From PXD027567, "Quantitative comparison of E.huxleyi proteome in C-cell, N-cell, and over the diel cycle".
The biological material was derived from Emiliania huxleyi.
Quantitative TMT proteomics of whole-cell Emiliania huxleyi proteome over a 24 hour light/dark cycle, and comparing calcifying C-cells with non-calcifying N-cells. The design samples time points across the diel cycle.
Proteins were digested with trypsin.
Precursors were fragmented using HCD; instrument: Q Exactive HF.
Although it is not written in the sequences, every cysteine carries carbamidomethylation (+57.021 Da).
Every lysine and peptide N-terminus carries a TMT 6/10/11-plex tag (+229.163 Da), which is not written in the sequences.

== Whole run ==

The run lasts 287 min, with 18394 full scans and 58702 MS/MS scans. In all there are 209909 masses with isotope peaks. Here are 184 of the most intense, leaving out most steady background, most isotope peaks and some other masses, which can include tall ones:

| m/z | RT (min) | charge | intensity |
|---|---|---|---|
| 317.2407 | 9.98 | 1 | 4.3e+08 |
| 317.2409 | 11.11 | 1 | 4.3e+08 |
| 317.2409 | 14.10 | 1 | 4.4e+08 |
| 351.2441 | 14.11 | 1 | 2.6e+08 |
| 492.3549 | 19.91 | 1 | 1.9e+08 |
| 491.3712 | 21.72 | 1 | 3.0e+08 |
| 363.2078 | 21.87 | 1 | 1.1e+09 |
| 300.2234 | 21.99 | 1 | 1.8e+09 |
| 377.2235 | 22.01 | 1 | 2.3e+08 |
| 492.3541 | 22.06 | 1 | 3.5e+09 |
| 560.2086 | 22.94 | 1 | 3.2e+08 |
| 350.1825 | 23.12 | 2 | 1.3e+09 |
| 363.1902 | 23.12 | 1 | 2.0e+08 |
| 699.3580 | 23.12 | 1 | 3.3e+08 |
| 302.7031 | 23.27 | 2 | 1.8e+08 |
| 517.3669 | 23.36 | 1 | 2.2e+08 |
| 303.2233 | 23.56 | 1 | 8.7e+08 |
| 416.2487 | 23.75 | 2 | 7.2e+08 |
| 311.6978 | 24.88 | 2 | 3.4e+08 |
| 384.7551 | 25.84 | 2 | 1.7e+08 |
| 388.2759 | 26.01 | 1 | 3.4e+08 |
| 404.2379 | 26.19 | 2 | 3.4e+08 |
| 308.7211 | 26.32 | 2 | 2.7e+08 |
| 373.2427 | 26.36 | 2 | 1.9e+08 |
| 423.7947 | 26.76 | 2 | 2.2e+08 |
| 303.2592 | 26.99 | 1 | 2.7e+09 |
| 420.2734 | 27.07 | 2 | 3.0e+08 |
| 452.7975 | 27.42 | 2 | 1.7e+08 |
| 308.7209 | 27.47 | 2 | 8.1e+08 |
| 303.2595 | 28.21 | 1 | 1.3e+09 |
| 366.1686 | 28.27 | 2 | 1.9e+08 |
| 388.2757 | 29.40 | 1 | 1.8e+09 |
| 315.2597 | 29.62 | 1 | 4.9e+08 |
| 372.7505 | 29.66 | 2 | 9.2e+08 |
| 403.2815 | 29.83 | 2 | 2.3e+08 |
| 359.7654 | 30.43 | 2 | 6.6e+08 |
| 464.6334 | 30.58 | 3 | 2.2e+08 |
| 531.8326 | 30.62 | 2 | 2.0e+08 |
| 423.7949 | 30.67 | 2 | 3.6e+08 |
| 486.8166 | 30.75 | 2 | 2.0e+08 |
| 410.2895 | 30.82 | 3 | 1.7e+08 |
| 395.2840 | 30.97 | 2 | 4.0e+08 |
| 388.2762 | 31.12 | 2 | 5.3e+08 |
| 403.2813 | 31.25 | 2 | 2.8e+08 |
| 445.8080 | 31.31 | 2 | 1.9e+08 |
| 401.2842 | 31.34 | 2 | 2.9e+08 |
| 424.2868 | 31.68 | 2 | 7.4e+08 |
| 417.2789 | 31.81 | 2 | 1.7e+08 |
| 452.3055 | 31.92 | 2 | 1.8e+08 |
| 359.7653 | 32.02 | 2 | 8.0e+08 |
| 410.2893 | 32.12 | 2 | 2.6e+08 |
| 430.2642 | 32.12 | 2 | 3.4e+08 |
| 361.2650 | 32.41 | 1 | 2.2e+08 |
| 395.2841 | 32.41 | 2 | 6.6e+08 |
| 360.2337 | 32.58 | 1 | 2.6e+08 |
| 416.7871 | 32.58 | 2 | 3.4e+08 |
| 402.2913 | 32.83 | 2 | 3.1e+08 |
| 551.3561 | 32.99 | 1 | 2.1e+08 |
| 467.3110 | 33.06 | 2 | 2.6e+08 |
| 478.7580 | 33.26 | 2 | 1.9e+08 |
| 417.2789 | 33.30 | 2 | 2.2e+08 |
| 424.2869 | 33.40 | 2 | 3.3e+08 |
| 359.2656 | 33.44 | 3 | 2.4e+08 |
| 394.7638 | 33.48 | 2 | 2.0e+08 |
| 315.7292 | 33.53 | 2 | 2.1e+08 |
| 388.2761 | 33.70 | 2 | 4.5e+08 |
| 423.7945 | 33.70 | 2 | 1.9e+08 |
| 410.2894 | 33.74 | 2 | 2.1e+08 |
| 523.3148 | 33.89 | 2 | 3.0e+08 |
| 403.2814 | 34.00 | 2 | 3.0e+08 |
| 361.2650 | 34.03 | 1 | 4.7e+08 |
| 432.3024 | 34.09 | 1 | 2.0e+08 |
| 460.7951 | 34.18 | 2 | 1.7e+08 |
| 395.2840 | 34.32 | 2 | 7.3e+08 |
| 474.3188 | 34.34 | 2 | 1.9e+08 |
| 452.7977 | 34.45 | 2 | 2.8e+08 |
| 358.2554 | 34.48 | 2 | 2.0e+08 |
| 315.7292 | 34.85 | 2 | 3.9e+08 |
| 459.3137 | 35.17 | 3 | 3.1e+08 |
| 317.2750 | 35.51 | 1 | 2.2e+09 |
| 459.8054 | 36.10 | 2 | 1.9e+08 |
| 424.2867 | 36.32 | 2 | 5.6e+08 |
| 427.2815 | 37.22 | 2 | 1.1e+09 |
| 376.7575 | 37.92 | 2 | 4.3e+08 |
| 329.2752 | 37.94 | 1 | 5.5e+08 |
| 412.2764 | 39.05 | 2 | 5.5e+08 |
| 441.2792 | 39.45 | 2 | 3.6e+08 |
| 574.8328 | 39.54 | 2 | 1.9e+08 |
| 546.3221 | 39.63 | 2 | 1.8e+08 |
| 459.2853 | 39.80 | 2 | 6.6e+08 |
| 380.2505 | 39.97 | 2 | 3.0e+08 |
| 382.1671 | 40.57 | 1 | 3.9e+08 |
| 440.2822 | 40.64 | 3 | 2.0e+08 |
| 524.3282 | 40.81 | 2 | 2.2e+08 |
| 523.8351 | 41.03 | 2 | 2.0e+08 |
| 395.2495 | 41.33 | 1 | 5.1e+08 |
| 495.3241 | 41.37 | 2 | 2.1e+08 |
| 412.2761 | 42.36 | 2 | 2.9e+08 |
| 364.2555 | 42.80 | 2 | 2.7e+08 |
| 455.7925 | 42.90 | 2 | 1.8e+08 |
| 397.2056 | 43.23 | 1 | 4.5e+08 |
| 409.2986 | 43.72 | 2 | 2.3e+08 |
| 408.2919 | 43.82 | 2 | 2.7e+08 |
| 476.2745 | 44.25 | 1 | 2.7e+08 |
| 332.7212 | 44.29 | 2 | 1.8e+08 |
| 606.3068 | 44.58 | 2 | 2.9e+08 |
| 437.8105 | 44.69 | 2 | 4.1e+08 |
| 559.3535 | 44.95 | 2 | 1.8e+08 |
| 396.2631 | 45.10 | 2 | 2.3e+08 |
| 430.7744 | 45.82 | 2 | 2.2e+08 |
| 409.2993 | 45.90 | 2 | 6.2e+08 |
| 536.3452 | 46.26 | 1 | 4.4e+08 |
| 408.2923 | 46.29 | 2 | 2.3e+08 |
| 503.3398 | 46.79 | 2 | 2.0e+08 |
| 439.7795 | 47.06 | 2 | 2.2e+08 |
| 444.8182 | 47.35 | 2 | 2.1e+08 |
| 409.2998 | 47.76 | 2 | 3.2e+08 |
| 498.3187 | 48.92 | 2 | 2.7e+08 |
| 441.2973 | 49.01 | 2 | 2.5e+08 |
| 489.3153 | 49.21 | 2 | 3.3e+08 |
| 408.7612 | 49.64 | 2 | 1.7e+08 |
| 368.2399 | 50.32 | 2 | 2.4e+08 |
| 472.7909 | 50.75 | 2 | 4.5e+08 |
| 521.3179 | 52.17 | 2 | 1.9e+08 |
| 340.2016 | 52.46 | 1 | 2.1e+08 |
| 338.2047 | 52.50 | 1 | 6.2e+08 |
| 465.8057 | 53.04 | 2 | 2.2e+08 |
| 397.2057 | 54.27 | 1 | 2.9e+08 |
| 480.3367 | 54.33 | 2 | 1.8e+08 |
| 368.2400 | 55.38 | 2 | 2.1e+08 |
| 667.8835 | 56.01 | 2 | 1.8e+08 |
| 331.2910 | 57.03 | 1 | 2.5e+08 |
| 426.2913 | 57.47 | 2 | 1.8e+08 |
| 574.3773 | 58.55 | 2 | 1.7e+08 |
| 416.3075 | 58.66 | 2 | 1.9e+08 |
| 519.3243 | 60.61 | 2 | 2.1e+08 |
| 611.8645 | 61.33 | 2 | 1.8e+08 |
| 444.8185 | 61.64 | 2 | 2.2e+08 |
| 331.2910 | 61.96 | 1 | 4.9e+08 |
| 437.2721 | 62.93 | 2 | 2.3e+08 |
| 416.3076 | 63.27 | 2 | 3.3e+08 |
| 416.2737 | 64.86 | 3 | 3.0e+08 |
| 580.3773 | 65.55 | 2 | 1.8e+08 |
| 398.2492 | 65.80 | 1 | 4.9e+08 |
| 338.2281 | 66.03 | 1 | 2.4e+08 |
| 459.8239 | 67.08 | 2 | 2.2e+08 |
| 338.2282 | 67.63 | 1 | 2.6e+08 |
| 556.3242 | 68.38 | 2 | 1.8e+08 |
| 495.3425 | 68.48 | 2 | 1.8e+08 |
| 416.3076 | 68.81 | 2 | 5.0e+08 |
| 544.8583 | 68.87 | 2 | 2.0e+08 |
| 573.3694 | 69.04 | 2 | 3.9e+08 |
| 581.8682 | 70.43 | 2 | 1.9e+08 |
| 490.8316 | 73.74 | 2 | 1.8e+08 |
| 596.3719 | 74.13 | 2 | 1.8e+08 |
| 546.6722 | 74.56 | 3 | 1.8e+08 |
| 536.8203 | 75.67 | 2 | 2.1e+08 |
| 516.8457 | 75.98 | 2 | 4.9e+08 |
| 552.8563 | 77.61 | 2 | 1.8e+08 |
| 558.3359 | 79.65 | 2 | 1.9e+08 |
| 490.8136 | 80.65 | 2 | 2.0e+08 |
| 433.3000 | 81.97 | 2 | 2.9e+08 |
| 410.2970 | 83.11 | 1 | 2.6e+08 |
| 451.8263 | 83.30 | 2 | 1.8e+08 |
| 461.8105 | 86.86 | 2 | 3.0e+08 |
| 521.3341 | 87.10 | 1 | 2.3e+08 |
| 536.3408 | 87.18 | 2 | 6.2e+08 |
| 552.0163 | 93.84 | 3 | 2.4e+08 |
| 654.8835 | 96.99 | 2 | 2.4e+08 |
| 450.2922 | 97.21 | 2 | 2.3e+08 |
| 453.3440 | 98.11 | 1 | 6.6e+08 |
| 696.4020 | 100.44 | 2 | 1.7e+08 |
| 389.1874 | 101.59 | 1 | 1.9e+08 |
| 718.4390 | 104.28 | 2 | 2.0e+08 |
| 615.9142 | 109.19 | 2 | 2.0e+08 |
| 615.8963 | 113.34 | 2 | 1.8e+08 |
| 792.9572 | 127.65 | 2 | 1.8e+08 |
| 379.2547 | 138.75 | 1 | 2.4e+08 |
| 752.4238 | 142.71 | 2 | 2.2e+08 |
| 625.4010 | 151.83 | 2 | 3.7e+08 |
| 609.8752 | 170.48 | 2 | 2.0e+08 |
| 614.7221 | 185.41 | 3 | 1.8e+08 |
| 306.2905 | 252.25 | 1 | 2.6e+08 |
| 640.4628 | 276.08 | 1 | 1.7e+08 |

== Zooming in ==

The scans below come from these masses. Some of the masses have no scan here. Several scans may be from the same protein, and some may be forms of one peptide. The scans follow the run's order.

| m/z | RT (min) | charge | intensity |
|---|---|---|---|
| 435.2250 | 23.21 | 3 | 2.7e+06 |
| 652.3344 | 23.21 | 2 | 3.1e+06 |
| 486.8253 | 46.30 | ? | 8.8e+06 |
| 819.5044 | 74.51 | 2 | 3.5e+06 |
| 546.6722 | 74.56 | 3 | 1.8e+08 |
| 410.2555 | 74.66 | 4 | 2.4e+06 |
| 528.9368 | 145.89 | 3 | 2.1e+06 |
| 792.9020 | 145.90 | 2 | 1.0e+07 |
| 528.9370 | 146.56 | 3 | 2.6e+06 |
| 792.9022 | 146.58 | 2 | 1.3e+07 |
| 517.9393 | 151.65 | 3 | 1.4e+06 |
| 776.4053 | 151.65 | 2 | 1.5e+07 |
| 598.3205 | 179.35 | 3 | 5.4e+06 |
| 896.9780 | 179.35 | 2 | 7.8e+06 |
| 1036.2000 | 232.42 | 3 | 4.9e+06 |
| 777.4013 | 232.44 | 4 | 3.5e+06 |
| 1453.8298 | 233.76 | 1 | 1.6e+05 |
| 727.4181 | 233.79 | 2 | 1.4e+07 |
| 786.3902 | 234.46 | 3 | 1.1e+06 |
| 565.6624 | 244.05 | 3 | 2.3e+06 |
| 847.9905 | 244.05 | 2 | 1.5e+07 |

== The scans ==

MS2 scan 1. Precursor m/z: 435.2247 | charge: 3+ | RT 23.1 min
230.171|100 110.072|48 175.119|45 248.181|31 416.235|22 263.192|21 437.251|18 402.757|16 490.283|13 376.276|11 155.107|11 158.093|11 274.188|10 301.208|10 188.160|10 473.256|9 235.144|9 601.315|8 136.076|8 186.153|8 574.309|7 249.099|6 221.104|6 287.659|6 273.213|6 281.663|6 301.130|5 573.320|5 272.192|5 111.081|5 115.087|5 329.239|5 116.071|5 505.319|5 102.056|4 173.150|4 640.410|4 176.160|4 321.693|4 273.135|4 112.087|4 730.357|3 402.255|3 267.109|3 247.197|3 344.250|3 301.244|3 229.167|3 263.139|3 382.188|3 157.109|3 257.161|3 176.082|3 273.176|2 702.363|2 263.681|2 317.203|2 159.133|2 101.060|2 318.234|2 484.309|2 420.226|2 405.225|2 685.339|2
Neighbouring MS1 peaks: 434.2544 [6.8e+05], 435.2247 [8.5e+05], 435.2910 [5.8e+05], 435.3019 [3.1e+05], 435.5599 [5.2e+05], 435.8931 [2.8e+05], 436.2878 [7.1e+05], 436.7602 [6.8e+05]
Labelled peaks: {"175.12": "y1 +R", "274.19": "y2 +V", "437.25": "y3 +Y", "574.31": "y4 +H", "287.66": "y4 2+", "301.21": "b1 +A", "416.24": "b2 +D", "473.26": "b3 +G", "601.32": "b4 +Q", "730.36": "b5 +E", "157.11": "y1-H2O", "158.09": "y1-NH3", "257.16": "y2-NH3", "420.23": "y3-NH3", "685.34": "y5-H2O", "273.21": "a1", "573.32": "a4", "702.36": "a5", "102.06": "imm. E", "110.07": "imm. H", "112.09": "imm. R-NH3", "136.08": "imm. Y", "230.17": "whole tag"}
Best candidate: ADGQEHYVR (99%)

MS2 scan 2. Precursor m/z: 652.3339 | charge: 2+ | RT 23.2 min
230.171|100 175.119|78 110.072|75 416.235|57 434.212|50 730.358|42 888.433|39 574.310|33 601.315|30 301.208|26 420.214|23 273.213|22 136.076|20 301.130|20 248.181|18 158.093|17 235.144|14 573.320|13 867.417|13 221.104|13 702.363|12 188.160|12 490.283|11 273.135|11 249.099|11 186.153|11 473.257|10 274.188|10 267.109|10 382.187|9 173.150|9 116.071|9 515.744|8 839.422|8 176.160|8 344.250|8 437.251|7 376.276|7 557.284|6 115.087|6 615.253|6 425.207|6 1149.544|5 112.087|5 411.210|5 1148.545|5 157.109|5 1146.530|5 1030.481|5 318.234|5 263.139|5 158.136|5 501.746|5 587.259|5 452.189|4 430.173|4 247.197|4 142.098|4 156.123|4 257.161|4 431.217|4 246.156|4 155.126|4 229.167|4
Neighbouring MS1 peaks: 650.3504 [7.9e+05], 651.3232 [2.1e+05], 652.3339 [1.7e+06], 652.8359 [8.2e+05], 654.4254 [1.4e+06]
The same neutral mass as scan 1, in a different charge state and at about the same time. Recurring here: that scan's b2, b3, b4, b5, y1, y2, y3 and y4.
Labelled peaks: {"175.12": "y1 +R", "274.19": "y2 +V", "437.25": "y3 +Y", "574.31": "y4 +H", "888.43": "y7 +GQE", "301.21": "b1 +A", "416.24": "b2 +D", "473.26": "b3 +G", "601.32": "b4 +Q", "730.36": "b5 +E", "867.42": "b6 +H", "434.21": "b6 2+", "1030.48": "b7 +Y", "515.74": "b7 2+", "157.11": "y1-H2O", "158.09": "y1-NH3", "257.16": "y2-NH3", "557.28": "y4-NH3", "425.21": "b6-H2O 2+", "273.21": "a1", "573.32": "a4", "702.36": "a5", "839.42": "a6", "235.14": "internal YV-CO", "249.10": "internal EH-H2O", "263.14": "internal YV", "267.11": "internal EH", "273.14": "internal HY-CO", "301.13": "internal HY", "430.17": "internal EHY", "452.19": "internal GQEH", "110.07": "imm. H", "112.09": "imm. R-NH3", "136.08": "imm. Y", "230.17": "whole tag"}
Best candidate: ADGQEHYVR (99%)

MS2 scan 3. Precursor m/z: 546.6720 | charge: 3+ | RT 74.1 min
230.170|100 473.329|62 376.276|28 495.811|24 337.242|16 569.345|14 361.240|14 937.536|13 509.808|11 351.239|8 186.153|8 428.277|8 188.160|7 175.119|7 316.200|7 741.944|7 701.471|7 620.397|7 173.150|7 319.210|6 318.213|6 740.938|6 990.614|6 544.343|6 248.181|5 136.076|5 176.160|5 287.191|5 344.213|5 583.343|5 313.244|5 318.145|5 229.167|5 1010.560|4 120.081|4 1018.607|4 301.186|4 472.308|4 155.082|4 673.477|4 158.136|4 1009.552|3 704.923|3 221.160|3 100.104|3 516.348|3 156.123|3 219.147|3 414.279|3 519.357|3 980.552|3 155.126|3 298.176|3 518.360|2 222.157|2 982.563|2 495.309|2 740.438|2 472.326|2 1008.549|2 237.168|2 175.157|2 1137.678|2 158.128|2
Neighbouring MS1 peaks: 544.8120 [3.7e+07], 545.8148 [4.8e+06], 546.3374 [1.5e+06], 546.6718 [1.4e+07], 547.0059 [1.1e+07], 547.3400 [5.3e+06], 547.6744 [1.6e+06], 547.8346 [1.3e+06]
Labelled peaks: {"376.28": "y1 +K", "473.33": "y2 +P", "237.17": "y2 2+", "620.40": "y3 +F", "937.54": "y6 +PGY", "287.19": "b1 +G", "344.21": "b2 +G", "701.47": "b3 +K", "351.24": "b3 2+", "428.28": "b5 2+ +PG", "1018.61": "b6 +Y", "509.81": "b6 2+", "583.34": "b7 2+ +F", "673.48": "a3", "990.61": "a6", "318.15": "internal PGY", "120.08": "imm. F", "136.08": "imm. Y", "230.17": "whole tag"}
Best candidate: GGKPGYFPK (99%)

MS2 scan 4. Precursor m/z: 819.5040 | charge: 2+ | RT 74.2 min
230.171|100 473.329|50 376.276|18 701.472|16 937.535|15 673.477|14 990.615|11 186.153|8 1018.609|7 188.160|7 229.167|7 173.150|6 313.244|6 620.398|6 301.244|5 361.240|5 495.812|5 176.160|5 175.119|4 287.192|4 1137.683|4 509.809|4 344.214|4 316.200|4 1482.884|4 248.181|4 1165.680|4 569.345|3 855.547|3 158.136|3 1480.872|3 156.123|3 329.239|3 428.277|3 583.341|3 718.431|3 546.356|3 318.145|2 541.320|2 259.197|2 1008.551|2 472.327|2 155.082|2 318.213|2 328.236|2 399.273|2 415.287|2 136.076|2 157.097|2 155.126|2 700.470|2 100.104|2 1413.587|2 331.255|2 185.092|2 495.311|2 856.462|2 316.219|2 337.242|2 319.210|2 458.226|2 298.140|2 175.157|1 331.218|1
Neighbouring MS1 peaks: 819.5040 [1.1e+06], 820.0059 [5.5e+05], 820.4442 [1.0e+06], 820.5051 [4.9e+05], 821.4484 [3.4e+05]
The same neutral mass as scan 3, at another charge and at about the same time. Shared peaks include scan 3's b5 2+, b6, b6 2+, b7 2+, y1, y2, y3 and y6.
Labelled peaks: {"376.28": "y1 +K", "473.33": "y2 +P", "620.40": "y3 +F", "937.54": "y6 +PGY", "287.19": "b1 +G", "344.21": "b2 +G", "701.47": "b3 +K", "855.55": "b5 +PG", "428.28": "b5 2+", "1018.61": "b6 +Y", "509.81": "b6 2+", "1165.68": "b7 +F", "583.34": "b7 2+", "259.20": "a1", "316.22": "a2", "673.48": "a3", "990.62": "a6", "1137.68": "a7", "318.15": "internal PGY", "136.08": "imm. Y", "230.17": "whole tag"}
Best candidate: GGKPGYFPK (99%)

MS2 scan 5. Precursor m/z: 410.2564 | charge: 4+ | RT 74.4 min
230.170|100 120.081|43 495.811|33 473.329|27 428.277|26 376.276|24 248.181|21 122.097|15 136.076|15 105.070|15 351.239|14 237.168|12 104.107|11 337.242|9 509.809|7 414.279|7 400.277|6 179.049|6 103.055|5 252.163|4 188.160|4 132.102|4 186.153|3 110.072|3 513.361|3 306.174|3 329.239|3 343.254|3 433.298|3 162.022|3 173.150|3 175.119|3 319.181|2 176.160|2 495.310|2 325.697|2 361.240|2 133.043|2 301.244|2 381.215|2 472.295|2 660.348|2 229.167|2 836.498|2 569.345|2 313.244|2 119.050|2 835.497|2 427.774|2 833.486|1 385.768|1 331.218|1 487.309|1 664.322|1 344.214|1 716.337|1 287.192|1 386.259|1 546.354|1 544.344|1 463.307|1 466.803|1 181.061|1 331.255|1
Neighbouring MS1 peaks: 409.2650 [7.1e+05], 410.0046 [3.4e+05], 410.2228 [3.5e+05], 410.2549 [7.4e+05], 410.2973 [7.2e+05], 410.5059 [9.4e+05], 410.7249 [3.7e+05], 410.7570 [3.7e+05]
The same neutral mass as scan 3, at another charge and at about the same time. Recurring here: scan 3's b1, b2, b3 2+, b5 2+, b6 2+, y1, y2 and y2 2+.
Labelled peaks: {"376.28": "y1 +K", "473.33": "y2 +P", "237.17": "y2 2+", "287.19": "b1 +G", "344.21": "b2 +G", "351.24": "b3 2+ +K", "428.28": "b5 2+ +PG", "509.81": "b6 2+ +Y", "120.08": "imm. F", "136.08": "imm. Y", "230.17": "whole tag"}
Best candidate: GGKPGYFPK (99%)

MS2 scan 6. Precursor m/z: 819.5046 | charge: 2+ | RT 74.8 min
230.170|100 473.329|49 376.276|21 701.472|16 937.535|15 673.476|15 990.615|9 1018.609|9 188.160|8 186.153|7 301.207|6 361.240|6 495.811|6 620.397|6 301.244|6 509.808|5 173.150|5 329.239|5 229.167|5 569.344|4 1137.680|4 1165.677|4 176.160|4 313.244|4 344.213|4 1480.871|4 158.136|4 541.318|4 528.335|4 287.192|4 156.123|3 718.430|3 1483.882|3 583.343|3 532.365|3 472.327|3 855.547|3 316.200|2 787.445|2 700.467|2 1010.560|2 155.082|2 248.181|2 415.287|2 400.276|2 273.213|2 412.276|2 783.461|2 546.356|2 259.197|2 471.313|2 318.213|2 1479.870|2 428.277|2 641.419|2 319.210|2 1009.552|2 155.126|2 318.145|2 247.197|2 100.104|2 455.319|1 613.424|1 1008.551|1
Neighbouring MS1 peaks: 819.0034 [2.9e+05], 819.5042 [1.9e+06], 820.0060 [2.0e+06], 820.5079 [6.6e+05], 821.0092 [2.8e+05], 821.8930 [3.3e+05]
Same neutral mass as scan 3, at another charge. Recurring here: that scan's b5 2+, b6, b6 2+, b7 2+, y1, y2, y3 and y6.
Labelled peaks: {"376.28": "y1 +K", "473.33": "y2 +P", "620.40": "y3 +F", "783.46": "y4 +Y", "937.54": "y6 +PG", "287.19": "b1 +G", "344.21": "b2 +G", "701.47": "b3 +K", "855.55": "b5 +PG", "428.28": "b5 2+", "1018.61": "b6 +Y", "509.81": "b6 2+", "1165.68": "b7 +F", "583.34": "b7 2+", "455.32": "y2-H2O", "259.20": "a1", "673.48": "a3", "990.62": "a6", "1137.68": "a7", "318.15": "internal PGY", "230.17": "whole tag"}
Best candidate: GGKPGYFPK (99%)

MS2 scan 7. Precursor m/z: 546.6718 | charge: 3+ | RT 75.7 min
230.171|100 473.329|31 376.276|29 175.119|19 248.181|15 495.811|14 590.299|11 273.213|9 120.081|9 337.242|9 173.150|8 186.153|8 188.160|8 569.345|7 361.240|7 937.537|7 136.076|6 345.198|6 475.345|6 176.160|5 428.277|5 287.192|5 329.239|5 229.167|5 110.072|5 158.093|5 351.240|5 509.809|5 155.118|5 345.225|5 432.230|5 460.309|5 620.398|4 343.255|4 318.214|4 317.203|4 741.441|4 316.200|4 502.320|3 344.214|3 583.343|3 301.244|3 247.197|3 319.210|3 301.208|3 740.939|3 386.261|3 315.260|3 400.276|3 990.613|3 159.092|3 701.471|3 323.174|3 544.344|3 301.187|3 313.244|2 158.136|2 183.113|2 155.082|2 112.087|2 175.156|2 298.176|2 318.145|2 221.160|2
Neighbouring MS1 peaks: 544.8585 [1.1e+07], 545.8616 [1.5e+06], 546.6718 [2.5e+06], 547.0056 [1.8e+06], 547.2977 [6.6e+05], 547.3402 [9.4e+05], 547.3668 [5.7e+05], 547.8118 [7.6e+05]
Same neutral mass as scan 4, in a different charge state, but 2 min later. Shared peaks include scan 4's b3, b5 2+, b6 2+, b7 2+, y1, y2, y3 and y6.
Labelled peaks: {"376.28": "y1 +K", "473.33": "y2 +P", "620.40": "y3 +F", "937.54": "y6 +PGY", "287.19": "b1 +G", "344.21": "b2 +G", "701.47": "b3 +K", "351.24": "b3 2+", "428.28": "b5 2+ +PG", "509.81": "b6 2+ +Y", "583.34": "b7 2+ +F", "318.15": "internal PGY", "120.08": "imm. F", "136.08": "imm. Y", "230.17": "whole tag"}
Best candidate: GGKPGYFPK (99%)

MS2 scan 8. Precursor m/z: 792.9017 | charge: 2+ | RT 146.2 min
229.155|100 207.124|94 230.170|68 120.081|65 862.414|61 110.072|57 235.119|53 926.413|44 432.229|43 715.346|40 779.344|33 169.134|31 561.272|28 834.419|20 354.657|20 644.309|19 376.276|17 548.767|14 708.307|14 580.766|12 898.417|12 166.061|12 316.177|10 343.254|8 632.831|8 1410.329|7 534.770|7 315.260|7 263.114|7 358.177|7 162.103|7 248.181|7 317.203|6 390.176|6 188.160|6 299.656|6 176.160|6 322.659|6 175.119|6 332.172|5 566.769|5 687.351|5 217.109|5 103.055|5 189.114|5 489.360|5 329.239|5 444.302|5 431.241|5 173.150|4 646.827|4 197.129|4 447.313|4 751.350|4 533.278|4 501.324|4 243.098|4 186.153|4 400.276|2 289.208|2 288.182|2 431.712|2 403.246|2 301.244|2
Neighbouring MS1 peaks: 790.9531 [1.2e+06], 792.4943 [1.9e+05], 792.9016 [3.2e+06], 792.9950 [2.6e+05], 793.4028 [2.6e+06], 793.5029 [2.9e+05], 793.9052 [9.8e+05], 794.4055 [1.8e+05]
Labelled peaks: {"229.16": "y2 +PL", "317.20": "b1 +S", "432.23": "b2 +D", "561.27": "b3 +E", "708.31": "b4 +M[Oxidation]", "779.34": "b5 +A", "926.41": "b6 +F", "580.77": "b8 2+ +PH", "644.31": "b4-CH4SO", "715.35": "b5-CH4SO", "862.41": "b6-CH4SO", "289.21": "a1", "533.28": "a3", "751.35": "a5", "898.42": "a6", "332.17": "internal PHP", "431.24": "internal PHPV", "110.07": "imm. H", "120.08": "imm. F", "230.17": "whole tag"}
Best candidate: SDEM[Oxidation]AFPHPVPL (99%)

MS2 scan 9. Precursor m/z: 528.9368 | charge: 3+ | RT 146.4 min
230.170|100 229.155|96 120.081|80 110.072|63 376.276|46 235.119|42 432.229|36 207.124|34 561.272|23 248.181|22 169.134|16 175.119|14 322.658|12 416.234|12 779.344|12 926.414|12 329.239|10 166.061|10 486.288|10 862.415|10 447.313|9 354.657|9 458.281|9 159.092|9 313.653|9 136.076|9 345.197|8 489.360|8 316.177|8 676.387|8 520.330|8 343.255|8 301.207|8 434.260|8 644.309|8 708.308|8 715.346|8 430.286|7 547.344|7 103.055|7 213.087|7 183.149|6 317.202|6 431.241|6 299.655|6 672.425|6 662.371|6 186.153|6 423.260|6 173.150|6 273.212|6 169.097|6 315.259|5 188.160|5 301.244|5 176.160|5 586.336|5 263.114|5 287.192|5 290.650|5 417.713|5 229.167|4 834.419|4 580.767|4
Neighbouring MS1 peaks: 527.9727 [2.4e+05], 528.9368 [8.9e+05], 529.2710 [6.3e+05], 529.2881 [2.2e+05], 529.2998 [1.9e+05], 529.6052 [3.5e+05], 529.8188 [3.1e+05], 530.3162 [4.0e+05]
The same neutral mass as scan 8, in a different charge state and at about the same time. The peaks in common include that scan's b1, b2, b3, b4, b5, b6, b8 2+ and y2.
Labelled peaks: {"229.16": "y2 +PL", "317.20": "b1 +S", "432.23": "b2 +D", "561.27": "b3 +E", "708.31": "b4 +M[Oxidation]", "779.34": "b5 +A", "926.41": "b6 +F", "580.77": "b8 2+ +PH", "644.31": "b4-CH4SO", "715.35": "b5-CH4SO", "862.42": "b6-CH4SO", "431.24": "internal PHPV", "110.07": "imm. H", "120.08": "imm. F", "230.17": "whole tag"}
Best candidate: SDEM[Oxidation]AFPHPVPL (99%)

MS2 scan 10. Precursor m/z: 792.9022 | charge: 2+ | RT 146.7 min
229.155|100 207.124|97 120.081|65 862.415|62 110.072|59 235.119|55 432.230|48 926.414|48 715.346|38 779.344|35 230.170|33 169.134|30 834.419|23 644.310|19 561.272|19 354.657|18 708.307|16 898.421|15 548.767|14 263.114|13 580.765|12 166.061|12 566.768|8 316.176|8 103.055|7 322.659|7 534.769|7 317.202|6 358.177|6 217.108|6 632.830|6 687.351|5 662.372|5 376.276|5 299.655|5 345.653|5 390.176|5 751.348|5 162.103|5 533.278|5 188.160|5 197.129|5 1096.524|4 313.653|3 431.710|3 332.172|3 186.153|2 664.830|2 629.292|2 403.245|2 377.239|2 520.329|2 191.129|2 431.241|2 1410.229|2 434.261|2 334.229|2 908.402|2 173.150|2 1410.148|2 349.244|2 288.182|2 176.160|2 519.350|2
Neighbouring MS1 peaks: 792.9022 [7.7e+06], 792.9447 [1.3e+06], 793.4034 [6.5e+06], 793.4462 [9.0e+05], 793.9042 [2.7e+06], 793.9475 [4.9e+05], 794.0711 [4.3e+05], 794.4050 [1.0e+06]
The same precursor as scan 8. Recurring here: scan 8's b1, b2, b3, b4, b5, b6, b8 2+ and y2.
Labelled peaks: {"229.16": "y2 +PL", "317.20": "b1 +S", "432.23": "b2 +D", "561.27": "b3 +E", "708.31": "b4 +M[Oxidation]", "779.34": "b5 +A", "926.41": "b6 +F", "580.77": "b8 2+ +PH", "629.29": "b9 2+ +P", "644.31": "b4-CH4SO", "715.35": "b5-CH4SO", "862.42": "b6-CH4SO", "908.40": "b6-H2O", "1096.52": "b8-CH4SO", "533.28": "a3", "751.35": "a5", "898.42": "a6", "169.13": "internal PV-CO", "197.13": "internal PV", "207.12": "internal PH-CO", "235.12": "internal PH", "332.17": "internal PHP", "431.24": "internal PHPV", "110.07": "imm. H", "120.08": "imm. F", "230.17": "whole tag"}
Best candidate: SDEM[Oxidation]AFPHPVPL (99%)

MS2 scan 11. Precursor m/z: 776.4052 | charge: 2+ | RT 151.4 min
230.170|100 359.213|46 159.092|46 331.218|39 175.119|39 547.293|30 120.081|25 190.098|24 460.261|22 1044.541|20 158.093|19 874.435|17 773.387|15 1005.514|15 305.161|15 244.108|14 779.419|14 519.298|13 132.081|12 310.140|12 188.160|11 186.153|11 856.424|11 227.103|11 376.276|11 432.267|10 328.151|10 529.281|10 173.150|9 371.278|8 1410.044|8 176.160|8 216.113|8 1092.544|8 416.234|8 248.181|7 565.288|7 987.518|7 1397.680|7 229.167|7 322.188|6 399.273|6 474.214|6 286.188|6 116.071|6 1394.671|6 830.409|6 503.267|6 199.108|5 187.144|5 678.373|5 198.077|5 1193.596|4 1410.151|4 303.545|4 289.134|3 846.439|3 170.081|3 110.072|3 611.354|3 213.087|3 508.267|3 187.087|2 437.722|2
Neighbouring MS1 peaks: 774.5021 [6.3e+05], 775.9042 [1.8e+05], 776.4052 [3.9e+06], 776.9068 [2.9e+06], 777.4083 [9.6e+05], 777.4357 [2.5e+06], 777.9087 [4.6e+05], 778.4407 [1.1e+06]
Labelled peaks: {"175.12": "y1 +R", "322.19": "y2 +F", "508.27": "y3 +W", "565.29": "y4 +G", "678.37": "y5 +I", "779.42": "y6 +T", "1005.51": "y8 +PE", "503.27": "y8 2+", "1092.54": "y9 +S", "1193.60": "y10 +T", "359.21": "b1 +E", "460.26": "b2 +T", "547.29": "b3 +S", "773.39": "b5 +PE", "874.44": "b6 +T", "987.52": "b7 +I", "1044.54": "b8 +G", "158.09": "y1-NH3", "305.16": "y2-NH3", "529.28": "b3-H2O", "856.42": "b6-H2O", "331.22": "a1", "432.27": "a2", "519.30": "a3", "846.44": "a6", "199.11": "internal PE-CO", "216.11": "internal GW-CO", "227.10": "internal PE", "244.11": "internal GW", "310.14": "internal PET-H2O", "328.15": "internal PET", "120.08": "imm. F", "159.09": "imm. W", "230.17": "whole tag"}
Best candidate: ETSPETIGWFR (99%)

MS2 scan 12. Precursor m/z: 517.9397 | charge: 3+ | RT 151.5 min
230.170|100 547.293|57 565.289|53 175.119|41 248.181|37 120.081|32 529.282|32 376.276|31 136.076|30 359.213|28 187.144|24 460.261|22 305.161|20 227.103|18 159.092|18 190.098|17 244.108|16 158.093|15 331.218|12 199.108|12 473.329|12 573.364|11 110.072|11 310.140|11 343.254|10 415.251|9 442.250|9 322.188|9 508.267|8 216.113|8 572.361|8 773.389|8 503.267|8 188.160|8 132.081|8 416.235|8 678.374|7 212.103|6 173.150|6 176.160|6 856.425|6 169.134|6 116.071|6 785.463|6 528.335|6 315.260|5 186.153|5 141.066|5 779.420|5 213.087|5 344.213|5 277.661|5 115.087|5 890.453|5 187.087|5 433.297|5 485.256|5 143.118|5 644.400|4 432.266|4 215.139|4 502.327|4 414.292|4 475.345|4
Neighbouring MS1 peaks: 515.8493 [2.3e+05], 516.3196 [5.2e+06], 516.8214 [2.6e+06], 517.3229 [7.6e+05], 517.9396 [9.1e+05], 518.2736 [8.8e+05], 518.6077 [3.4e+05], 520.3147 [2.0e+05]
Same neutral mass as scan 11, in a different charge state and at about the same time. Recurring here: scan 11's b5, y1, y2, y3, y4, y5, y6 and y8 2+.
Labelled peaks: {"175.12": "y1 +R", "322.19": "y2 +F", "508.27": "y3 +W", "565.29": "y4 +G", "678.37": "y5 +I", "779.42": "y6 +T", "503.27": "y8 2+ +PE", "359.21": "b1 +E", "460.26": "b2 +T", "547.29": "b3 +S", "773.39": "b5 +PE", "158.09": "y1-NH3", "305.16": "y2-NH3", "890.45": "y7-H2O", "442.25": "b2-H2O", "529.28": "b3-H2O", "856.43": "b6-H2O", "331.22": "a1", "432.27": "a2", "187.14": "internal TI-CO", "199.11": "internal PE-CO", "215.14": "internal TI", "216.11": "internal GW-CO", "227.10": "internal PE", "244.11": "internal GW", "120.08": "imm. F", "159.09": "imm. W", "230.17": "whole tag"}
Best candidate: ETSPETIGWFR (99%)

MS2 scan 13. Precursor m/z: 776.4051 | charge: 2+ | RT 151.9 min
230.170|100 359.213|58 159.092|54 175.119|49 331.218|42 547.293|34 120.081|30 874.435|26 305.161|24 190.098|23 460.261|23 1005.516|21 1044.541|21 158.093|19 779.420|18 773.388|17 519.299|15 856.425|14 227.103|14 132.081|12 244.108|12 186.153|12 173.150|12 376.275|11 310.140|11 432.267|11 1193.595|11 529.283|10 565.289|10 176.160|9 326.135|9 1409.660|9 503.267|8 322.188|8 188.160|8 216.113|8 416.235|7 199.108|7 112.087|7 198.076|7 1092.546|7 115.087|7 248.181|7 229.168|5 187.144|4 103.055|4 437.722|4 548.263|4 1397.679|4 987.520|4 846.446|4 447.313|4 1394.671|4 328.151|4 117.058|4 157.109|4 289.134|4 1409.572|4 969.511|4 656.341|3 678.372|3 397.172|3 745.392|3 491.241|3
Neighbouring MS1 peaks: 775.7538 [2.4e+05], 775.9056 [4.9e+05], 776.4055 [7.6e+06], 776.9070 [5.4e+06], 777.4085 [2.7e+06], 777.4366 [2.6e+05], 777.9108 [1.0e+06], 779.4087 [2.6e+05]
The same precursor as scan 11. Shared peaks include that scan's y1, y2, y4, y5, y6, y8, y9 and y10.
Labelled peaks: {"175.12": "y1 +R", "322.19": "y2 +F", "565.29": "y4 +GW", "678.37": "y5 +I", "779.42": "y6 +T", "1005.52": "y8 +PE", "1092.55": "y9 +S", "1193.60": "y10 +T", "359.21": "b1 +E", "460.26": "b2 +T", "547.29": "b3 +S", "773.39": "b5 +PE", "874.44": "b6 +T", "987.52": "b7 +I", "1044.54": "b8 +G", "157.11": "y1-H2O", "158.09": "y1-NH3", "305.16": "y2-NH3", "491.24": "y3-NH3", "548.26": "y4-NH3", "529.28": "b3-H2O", "856.43": "b6-H2O", "969.51": "b7-H2O", "331.22": "a1", "432.27": "a2", "519.30": "a3", "745.39": "a5", "846.45": "a6", "199.11": "internal PE-CO", "216.11": "internal GW-CO", "227.10": "internal PE", "244.11": "internal GW", "310.14": "internal PET-H2O", "328.15": "internal PET", "112.09": "imm. R-NH3", "120.08": "imm. F", "159.09": "imm. W", "230.17": "whole tag"}
Best candidate: ETSPETIGWFR (99%)

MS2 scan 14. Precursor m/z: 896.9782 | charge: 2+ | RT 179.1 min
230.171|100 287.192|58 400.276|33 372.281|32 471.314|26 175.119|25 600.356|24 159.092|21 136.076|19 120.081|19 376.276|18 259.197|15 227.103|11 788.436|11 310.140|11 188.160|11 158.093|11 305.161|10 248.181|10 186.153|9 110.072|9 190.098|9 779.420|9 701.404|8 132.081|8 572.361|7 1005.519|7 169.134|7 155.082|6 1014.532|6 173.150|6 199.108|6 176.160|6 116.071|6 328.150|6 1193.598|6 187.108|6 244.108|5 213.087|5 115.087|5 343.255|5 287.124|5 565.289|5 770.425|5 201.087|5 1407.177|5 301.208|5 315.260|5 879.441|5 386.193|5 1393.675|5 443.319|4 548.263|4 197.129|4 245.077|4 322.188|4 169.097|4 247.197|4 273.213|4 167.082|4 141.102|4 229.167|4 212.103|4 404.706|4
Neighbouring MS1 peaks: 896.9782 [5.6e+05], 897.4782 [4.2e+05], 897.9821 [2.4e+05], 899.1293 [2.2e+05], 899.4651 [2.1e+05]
Relative to scan 12, the neutral mass is about 241.14 Da heavier. The peaks in common include scan 12's y1, y2, y4 and y6. Moved by the same mass: that scan's b1 to 600.36 (b4 here), b2 to 701.40 (b5 here), b3 to 788.44 (b6 here), b5 to 1014.53 (b8 here).
Labelled peaks: {"175.12": "y1 +R", "322.19": "y2 +F", "565.29": "y4 +GW", "779.42": "y6 +TI", "1005.52": "y8 +PE", "1193.60": "y10 +TS", "1393.68": "y12 +AE", "287.19": "b1 +G", "400.28": "b2 +I", "471.31": "b3 +A", "600.36": "b4 +E", "701.40": "b5 +T", "788.44": "b6 +S", "1014.53": "b8 +PE", "158.09": "y1-NH3", "305.16": "y2-NH3", "548.26": "y4-NH3", "770.43": "b6-H2O", "259.20": "a1", "372.28": "a2", "443.32": "a3", "572.36": "a4", "199.11": "internal PE-CO", "201.09": "internal AE", "227.10": "internal PE", "244.11": "internal GW", "310.14": "internal PET-H2O", "328.15": "internal PET", "120.08": "imm. F", "159.09": "imm. W", "230.17": "whole tag"}
Best candidate: GIAETSPETIGWFR (99%)

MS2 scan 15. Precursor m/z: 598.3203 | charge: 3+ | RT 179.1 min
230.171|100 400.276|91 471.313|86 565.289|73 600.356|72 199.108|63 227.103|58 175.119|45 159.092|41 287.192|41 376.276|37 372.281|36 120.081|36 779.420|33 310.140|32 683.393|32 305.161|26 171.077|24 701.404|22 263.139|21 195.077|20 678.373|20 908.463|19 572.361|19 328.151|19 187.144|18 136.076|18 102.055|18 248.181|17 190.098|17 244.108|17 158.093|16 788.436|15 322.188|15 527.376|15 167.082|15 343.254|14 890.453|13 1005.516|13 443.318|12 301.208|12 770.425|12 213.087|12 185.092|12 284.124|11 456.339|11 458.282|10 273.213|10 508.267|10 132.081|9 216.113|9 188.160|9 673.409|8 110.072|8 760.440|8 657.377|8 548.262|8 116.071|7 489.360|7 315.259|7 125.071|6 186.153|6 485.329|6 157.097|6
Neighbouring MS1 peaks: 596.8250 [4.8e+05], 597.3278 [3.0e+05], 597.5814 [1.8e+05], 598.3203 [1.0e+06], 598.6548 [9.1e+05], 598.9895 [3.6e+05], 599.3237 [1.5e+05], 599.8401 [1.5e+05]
Same neutral mass as scan 14, in a different charge state and at about the same time. Shared peaks include that scan's b4, b5, b6, y1, y2, y4, y6 and y8.
Labelled peaks: {"175.12": "y1 +R", "322.19": "y2 +F", "508.27": "y3 +W", "565.29": "y4 +G", "678.37": "y5 +I", "779.42": "y6 +T", "908.46": "y7 +E", "1005.52": "y8 +P", "287.19": "b1 +G", "400.28": "b2 +I", "471.31": "b3 +A", "600.36": "b4 +E", "701.40": "b5 +T", "788.44": "b6 +S", "158.09": "y1-NH3", "305.16": "y2-NH3", "548.26": "y4-NH3", "890.45": "y7-H2O", "683.39": "b5-H2O", "770.43": "b6-H2O", "372.28": "a2", "443.32": "a3", "572.36": "a4", "673.41": "a5", "760.44": "a6", "157.10": "internal SP-CO", "167.08": "internal SP-H2O", "185.09": "internal SP", "199.11": "internal PE-CO", "216.11": "internal GW-CO", "227.10": "internal PE", "244.11": "internal GW", "310.14": "internal PET-H2O", "328.15": "internal PET", "102.06": "imm. E", "120.08": "imm. F", "159.09": "imm. W", "230.17": "whole tag"}
Best candidate: GIAETSPETIGWFR (99%)

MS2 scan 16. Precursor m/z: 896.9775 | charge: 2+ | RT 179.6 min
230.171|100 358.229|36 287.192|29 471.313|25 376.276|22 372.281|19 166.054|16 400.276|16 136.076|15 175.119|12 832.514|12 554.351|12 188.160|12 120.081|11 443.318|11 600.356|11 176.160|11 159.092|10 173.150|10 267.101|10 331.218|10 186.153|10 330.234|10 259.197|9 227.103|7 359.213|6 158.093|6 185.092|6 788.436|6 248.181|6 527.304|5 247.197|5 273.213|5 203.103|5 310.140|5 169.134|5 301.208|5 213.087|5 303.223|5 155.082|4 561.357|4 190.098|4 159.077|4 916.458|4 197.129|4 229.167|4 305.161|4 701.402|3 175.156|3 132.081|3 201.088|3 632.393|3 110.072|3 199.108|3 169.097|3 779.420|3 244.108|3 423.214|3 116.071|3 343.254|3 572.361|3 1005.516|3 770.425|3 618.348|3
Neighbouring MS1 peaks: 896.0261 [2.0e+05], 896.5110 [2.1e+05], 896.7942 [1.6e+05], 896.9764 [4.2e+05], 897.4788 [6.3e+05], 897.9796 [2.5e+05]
Same neutral mass as scan 15, in a different charge state. The peaks in common include scan 15's b2, b3, b4, b5, b6, y1, y6 and y8.
Labelled peaks: {"175.12": "y1 +R", "779.42": "y6", "1005.52": "y8 +PE", "287.19": "b1 +G", "400.28": "b2 +I", "471.31": "b3 +A", "600.36": "b4 +E", "701.40": "b5 +T", "788.44": "b6 +S", "158.09": "y1-NH3", "305.16": "y2-NH3", "770.43": "b6-H2O", "259.20": "a1", "372.28": "a2", "443.32": "a3", "572.36": "a4", "120.08": "imm. F", "159.09": "imm. W", "230.17": "whole tag"}
Best candidate: GIAETSPETIGWFR (99%)

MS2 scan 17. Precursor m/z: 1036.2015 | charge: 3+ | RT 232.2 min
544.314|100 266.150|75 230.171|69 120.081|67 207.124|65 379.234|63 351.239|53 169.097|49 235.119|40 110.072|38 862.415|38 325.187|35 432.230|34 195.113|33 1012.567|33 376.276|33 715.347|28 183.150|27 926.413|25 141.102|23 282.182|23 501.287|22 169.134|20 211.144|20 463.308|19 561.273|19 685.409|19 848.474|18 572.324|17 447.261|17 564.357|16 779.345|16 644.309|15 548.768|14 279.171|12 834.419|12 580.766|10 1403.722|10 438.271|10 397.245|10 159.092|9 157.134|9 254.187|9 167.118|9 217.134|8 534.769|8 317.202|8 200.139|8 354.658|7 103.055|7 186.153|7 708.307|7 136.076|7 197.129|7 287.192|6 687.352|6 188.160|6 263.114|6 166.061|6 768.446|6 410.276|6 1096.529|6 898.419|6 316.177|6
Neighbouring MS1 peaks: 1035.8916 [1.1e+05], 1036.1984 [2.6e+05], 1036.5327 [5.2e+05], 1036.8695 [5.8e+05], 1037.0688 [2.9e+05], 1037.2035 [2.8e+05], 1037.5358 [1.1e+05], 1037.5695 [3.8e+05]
Against scan 10, the neutral mass is about 1521.79 Da heavier. Recurring here: that scan's b1, b2, b3, b4, b5, b6 and b8 2+.
Labelled peaks: {"376.28": "y1 +K", "463.31": "y2 +S", "564.36": "y3 +T", "768.45": "y5 +GF", "1012.57": "y7 +PF", "317.20": "b1 +S", "432.23": "b2 +D", "561.27": "b3 +E", "708.31": "b4 +M[Oxidation]", "779.35": "b5 +A", "926.41": "b6 +F", "580.77": "b8 2+ +PH", "1096.53": "b17 2+", "644.31": "b4-CH4SO", "715.35": "b5-CH4SO", "862.42": "b6-CH4SO", "898.42": "a6", "325.19": "internal PLN", "438.27": "internal PLNL", "110.07": "imm. H", "120.08": "imm. F", "159.09": "imm. W", "230.17": "whole tag"}
Best candidate: SDEM[Oxidation]AFPHPVPLNLWDPFGFTSK (99%)

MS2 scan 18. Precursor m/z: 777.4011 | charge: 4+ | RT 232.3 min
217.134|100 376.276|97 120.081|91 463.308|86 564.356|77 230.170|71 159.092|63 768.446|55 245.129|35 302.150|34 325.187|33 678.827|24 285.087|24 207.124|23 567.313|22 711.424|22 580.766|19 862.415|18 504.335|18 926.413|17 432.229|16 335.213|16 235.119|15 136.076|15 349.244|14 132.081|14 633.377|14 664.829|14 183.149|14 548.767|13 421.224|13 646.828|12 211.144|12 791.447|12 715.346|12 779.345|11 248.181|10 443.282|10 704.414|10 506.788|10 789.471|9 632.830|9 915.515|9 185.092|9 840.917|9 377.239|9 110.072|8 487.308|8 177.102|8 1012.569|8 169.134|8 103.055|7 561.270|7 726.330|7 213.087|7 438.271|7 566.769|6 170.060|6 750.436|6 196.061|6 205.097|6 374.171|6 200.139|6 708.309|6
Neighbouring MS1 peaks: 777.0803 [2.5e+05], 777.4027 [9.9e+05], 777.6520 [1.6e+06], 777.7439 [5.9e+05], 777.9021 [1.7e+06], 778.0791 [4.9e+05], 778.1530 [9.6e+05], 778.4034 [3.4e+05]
The same neutral mass as scan 17, in a different charge state and at about the same time. Recurring here: that scan's b5, b6, b8 2+, y1, y2, y3, y5 and y7.
Labelled peaks: {"376.28": "y1 +K", "463.31": "y2 +S", "564.36": "y3 +T", "711.42": "y4 +F", "768.45": "y5 +G", "915.52": "y6 +F", "1012.57": "y7 +P", "506.79": "y7 2+", "432.23": "b2 +SD", "561.27": "b3 +E", "708.31": "b4 +M[Oxidation]", "779.35": "b5 +A", "926.41": "b6 +F", "580.77": "b8 2+ +PH", "678.83": "b10 2+ +PV", "840.92": "b13 2+ +PLN", "750.44": "y5-H2O", "715.35": "b5-CH4SO", "862.42": "b6-CH4SO", "177.10": "internal FG-CO", "183.15": "internal PL-CO", "185.09": "internal DP-CO", "205.10": "internal FG", "207.12": "internal PH-CO", "211.14": "internal PL", "213.09": "internal DP", "217.13": "internal FP-CO", "235.12": "internal PH", "245.13": "internal FP", "302.15": "internal PFG", "325.19": "internal PLN", "438.27": "internal PLNL", "110.07": "imm. H", "120.08": "imm. F", "159.09": "imm. W", "230.17": "whole tag"}
Best candidate: SDEM[Oxidation]AFPHPVPLNLWDPFGFTSK (99%)

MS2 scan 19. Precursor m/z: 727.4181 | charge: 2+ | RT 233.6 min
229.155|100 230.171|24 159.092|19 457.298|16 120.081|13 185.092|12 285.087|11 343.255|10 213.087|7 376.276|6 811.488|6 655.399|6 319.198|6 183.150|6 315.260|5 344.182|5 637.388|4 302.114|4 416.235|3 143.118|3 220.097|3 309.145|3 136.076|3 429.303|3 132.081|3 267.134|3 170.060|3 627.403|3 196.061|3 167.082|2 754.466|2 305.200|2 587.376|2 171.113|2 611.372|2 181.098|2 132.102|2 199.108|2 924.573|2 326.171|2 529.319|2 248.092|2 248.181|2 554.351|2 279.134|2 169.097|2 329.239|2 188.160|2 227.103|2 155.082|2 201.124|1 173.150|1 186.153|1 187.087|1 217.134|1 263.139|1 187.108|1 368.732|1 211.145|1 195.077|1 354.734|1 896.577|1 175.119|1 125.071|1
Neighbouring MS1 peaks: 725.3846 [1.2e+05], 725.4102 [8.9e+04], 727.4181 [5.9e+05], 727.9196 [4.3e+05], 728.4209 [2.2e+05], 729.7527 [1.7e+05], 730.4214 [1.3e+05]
Labelled peaks: {"132.10": "y1 +L", "229.16": "y2 +P", "344.18": "y3 +D", "343.26": "b1 +L", "457.30": "b2 +N", "554.35": "b3 +P", "655.40": "b4 +T", "754.47": "b5 +V", "811.49": "b6 +G", "924.57": "b7 +L", "211.15": "y2-H2O", "326.17": "y3-H2O", "637.39": "b4-H2O", "315.26": "a1", "429.30": "a2", "627.40": "a4", "896.58": "a7", "143.12": "internal GL-CO", "171.11": "internal GL", "181.10": "internal PT-H2O", "185.09": "internal DP-CO", "199.11": "internal PT", "201.12": "internal TV", "213.09": "internal DP", "302.11": "internal WD", "159.09": "imm. W", "230.17": "whole tag"}
Best candidate: LNPTVGLWDPL (99%)

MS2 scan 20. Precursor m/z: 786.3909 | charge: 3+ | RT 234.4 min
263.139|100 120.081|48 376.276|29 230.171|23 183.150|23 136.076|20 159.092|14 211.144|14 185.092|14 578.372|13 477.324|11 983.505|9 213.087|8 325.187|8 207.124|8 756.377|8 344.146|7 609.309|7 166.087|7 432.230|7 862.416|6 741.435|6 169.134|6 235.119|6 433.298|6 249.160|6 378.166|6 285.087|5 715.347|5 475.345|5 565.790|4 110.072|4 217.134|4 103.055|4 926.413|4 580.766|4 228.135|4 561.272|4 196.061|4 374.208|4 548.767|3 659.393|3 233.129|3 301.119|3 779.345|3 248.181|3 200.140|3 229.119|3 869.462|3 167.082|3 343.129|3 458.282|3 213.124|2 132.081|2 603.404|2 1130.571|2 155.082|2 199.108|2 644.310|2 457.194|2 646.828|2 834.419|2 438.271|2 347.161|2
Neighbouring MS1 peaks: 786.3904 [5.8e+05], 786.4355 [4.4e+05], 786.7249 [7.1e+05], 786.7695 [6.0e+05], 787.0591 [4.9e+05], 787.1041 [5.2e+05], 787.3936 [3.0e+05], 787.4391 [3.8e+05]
Against scan 18, the neutral mass is about 749.42 Da lighter. Recurring here: scan 18's b2, b3, b5, b6 and b8 2+. Shifted by that mass: scan 18's y6 to 166.09 (y1 here), y7 to 263.14 (y2 here).
Labelled peaks: {"166.09": "y1 +F", "263.14": "y2 +P", "378.17": "y3 +D", "432.23": "b2 +SD", "561.27": "b3 +E", "779.35": "b5 +M[Oxidation]A", "926.41": "b6 +F", "580.77": "b8 2+ +PH", "983.51": "y8-H2O", "644.31": "b4-CH4SO", "715.35": "b5-CH4SO", "862.42": "b6-CH4SO", "325.19": "internal PLN", "438.27": "internal PLNL", "110.07": "imm. H", "120.08": "imm. F", "159.09": "imm. W", "230.17": "whole tag"}
Best candidate: SDEM[Oxidation]AFPHPVPLNLWDPF (75%); or something unlisted (25%)

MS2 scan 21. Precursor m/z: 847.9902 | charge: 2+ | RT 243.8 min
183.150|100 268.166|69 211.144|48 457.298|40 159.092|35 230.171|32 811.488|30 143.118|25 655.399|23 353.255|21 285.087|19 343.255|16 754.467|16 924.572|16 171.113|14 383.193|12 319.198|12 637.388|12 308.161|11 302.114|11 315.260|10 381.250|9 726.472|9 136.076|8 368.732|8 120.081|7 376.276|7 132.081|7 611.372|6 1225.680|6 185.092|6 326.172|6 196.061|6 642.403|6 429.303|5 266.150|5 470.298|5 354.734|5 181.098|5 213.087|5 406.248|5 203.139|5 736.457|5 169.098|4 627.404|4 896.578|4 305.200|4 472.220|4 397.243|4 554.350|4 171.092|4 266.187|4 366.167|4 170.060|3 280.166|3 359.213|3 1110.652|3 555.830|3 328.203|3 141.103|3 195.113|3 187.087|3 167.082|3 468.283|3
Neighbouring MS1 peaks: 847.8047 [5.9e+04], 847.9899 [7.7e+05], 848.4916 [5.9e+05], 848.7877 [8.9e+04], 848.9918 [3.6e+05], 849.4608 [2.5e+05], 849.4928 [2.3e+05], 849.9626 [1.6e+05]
Against scan 19, this peptide measures about 241.14 Da heavier. Recurring here: scan 19's b1, b2, b3, b4, b5, b6 and b7. Shifted by that mass: scan 19's y2 to 470.30 (y5 here).
Labelled peaks: {"203.14": "y2 +IA", "470.30": "y5 +PLG", "343.26": "b1 +L", "457.30": "b2 +N", "554.35": "b3 +P", "655.40": "b4 +T", "754.47": "b5 +V", "811.49": "b6 +G", "924.57": "b7 +L", "1110.65": "b8 +W", "1225.68": "b9 +D", "637.39": "b4-H2O", "736.46": "b5-H2O", "315.26": "a1", "429.30": "a2", "627.40": "a4", "726.47": "a5", "896.58": "a7", "268.17": "internal PLG", "326.17": "internal DPL", "381.25": "internal PLGI", "383.19": "internal DPLG", "468.28": "internal PTVGL", "472.22": "internal GLWD", "159.09": "imm. W", "230.17": "whole tag"}
Best candidate: LNPTVGLWDPLGIA (99%)

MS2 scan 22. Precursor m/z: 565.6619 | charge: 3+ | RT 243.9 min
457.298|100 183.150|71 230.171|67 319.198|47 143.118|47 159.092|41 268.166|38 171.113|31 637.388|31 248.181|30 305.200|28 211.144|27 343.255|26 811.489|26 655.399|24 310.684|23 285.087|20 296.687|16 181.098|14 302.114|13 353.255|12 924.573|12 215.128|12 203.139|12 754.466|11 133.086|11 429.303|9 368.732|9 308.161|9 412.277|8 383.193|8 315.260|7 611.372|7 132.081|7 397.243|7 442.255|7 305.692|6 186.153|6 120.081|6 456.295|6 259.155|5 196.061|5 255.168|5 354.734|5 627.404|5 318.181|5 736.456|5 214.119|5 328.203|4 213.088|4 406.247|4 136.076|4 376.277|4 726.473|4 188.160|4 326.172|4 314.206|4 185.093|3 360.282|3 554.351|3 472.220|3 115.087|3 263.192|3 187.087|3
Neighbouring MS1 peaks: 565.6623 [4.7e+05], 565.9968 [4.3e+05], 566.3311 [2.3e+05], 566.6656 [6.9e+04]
Same neutral mass as scan 21, at another charge and at about the same time. The peaks in common include scan 21's b1, b2, b3, b4, b5, b6, b7 and y2.
Labelled peaks: {"203.14": "y2 +IA", "343.26": "b1 +L", "457.30": "b2 +N", "554.35": "b3 +P", "655.40": "b4 +T", "754.47": "b5 +V", "811.49": "b6 +G", "924.57": "b7 +L", "637.39": "b4-H2O", "736.46": "b5-H2O", "315.26": "a1", "429.30": "a2", "627.40": "a4", "726.47": "a5", "268.17": "internal PLG", "326.17": "internal DPL", "383.19": "internal DPLG", "472.22": "internal GLWD", "159.09": "imm. W", "230.17": "whole tag"}
Best candidate: LNPTVGLWDPLGIA (99%)

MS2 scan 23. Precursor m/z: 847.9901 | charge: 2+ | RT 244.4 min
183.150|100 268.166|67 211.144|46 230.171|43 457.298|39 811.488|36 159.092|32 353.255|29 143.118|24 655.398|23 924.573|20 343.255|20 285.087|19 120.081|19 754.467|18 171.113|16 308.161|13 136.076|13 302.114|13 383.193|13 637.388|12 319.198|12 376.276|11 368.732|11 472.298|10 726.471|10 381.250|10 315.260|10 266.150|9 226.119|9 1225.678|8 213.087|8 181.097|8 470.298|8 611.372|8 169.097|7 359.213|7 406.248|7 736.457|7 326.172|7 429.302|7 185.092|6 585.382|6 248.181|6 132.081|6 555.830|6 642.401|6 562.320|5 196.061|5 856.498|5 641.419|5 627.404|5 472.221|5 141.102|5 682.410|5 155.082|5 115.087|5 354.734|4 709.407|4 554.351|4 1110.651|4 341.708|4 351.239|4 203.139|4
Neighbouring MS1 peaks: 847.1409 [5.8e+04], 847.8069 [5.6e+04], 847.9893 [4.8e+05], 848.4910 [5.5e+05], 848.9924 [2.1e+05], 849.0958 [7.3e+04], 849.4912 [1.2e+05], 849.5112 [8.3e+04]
Same precursor as scan 21. The peaks in common include scan 21's b4, b5, b6, b7, b8, b9, y2 and y5.
Labelled peaks: {"203.14": "y2 +IA", "470.30": "y5 +PLG", "343.26": "b1 +L", "457.30": "b2 +N", "554.35": "b3 +P", "655.40": "b4 +T", "754.47": "b5 +V", "811.49": "b6 +G", "924.57": "b7 +L", "1110.65": "b8 +W", "1225.68": "b9 +D", "637.39": "b4-H2O", "736.46": "b5-H2O", "315.26": "a1", "429.30": "a2", "627.40": "a4", "726.47": "a5", "268.17": "internal PLG", "326.17": "internal DPL", "381.25": "internal PLGI", "383.19": "internal DPLG", "472.22": "internal GLWD", "159.09": "imm. W", "230.17": "whole tag"}
Best candidate: LNPTVGLWDPLGIA (99%)

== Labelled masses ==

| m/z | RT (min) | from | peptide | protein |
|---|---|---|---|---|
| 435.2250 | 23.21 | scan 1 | ADGQEHYVR | Light harvesting protein (R1CGG7) |
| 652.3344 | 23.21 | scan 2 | ADGQEHYVR | Light harvesting protein (R1CGG7) |
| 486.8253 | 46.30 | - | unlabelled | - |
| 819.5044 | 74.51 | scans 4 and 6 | GGKPGYFPK | Light harvesting protein (R1CGG7) |
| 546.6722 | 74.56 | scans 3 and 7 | GGKPGYFPK | Light harvesting protein (R1CGG7) |
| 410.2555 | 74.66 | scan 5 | GGKPGYFPK | Light harvesting protein (R1CGG7) |
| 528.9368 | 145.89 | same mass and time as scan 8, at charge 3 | SDEM[Oxidation]AFPHPVPL | Light harvesting protein (R1CGG7) |
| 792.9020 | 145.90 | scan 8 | SDEM[Oxidation]AFPHPVPL | Light harvesting protein (R1CGG7) |
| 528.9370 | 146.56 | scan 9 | SDEM[Oxidation]AFPHPVPL | Light harvesting protein (R1CGG7) |
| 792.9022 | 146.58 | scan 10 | SDEM[Oxidation]AFPHPVPL | Light harvesting protein (R1CGG7) |
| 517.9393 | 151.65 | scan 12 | ETSPETIGWFR | Light harvesting protein (R1CGG7) |
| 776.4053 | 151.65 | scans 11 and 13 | ETSPETIGWFR | Light harvesting protein (R1CGG7) |
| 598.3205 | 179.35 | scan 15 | GIAETSPETIGWFR | Light harvesting protein (R1CGG7) |
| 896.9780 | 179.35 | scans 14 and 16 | GIAETSPETIGWFR | Light harvesting protein (R1CGG7) |
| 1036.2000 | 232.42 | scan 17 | SDEM[Oxidation]AFPHPVPLNLWDPFGFTSK | Light harvesting protein (R1CGG7) |
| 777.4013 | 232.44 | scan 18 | SDEM[Oxidation]AFPHPVPLNLWDPFGFTSK | Light harvesting protein (R1CGG7) |
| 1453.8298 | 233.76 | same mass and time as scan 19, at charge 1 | LNPTVGLWDPL | Light harvesting protein (R1CGG7) |
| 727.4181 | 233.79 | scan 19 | LNPTVGLWDPL | Light harvesting protein (R1CGG7) |
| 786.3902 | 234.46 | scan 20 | SDEM[Oxidation]AFPHPVPLNLWDPF (uncertain) | Light harvesting protein (R1CGG7), if the peptide is right |
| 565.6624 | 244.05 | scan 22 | LNPTVGLWDPLGIA | Light harvesting protein (R1CGG7) |
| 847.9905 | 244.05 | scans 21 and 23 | LNPTVGLWDPLGIA | Light harvesting protein (R1CGG7) |

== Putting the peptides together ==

- Scans 1, 2, 3, 4, 5, 6, 7, 8, 9, 10, 11, 12, 13, 14, 15, 16, 17, 18, 19, 21, 22 and 23: 8 peptides of Light harvesting protein (Lhcf21_1, R1CGG7). These scans cover residues 32-56, 140-157 and 161-183 of its 260 residues. Scan 20 may belong here too.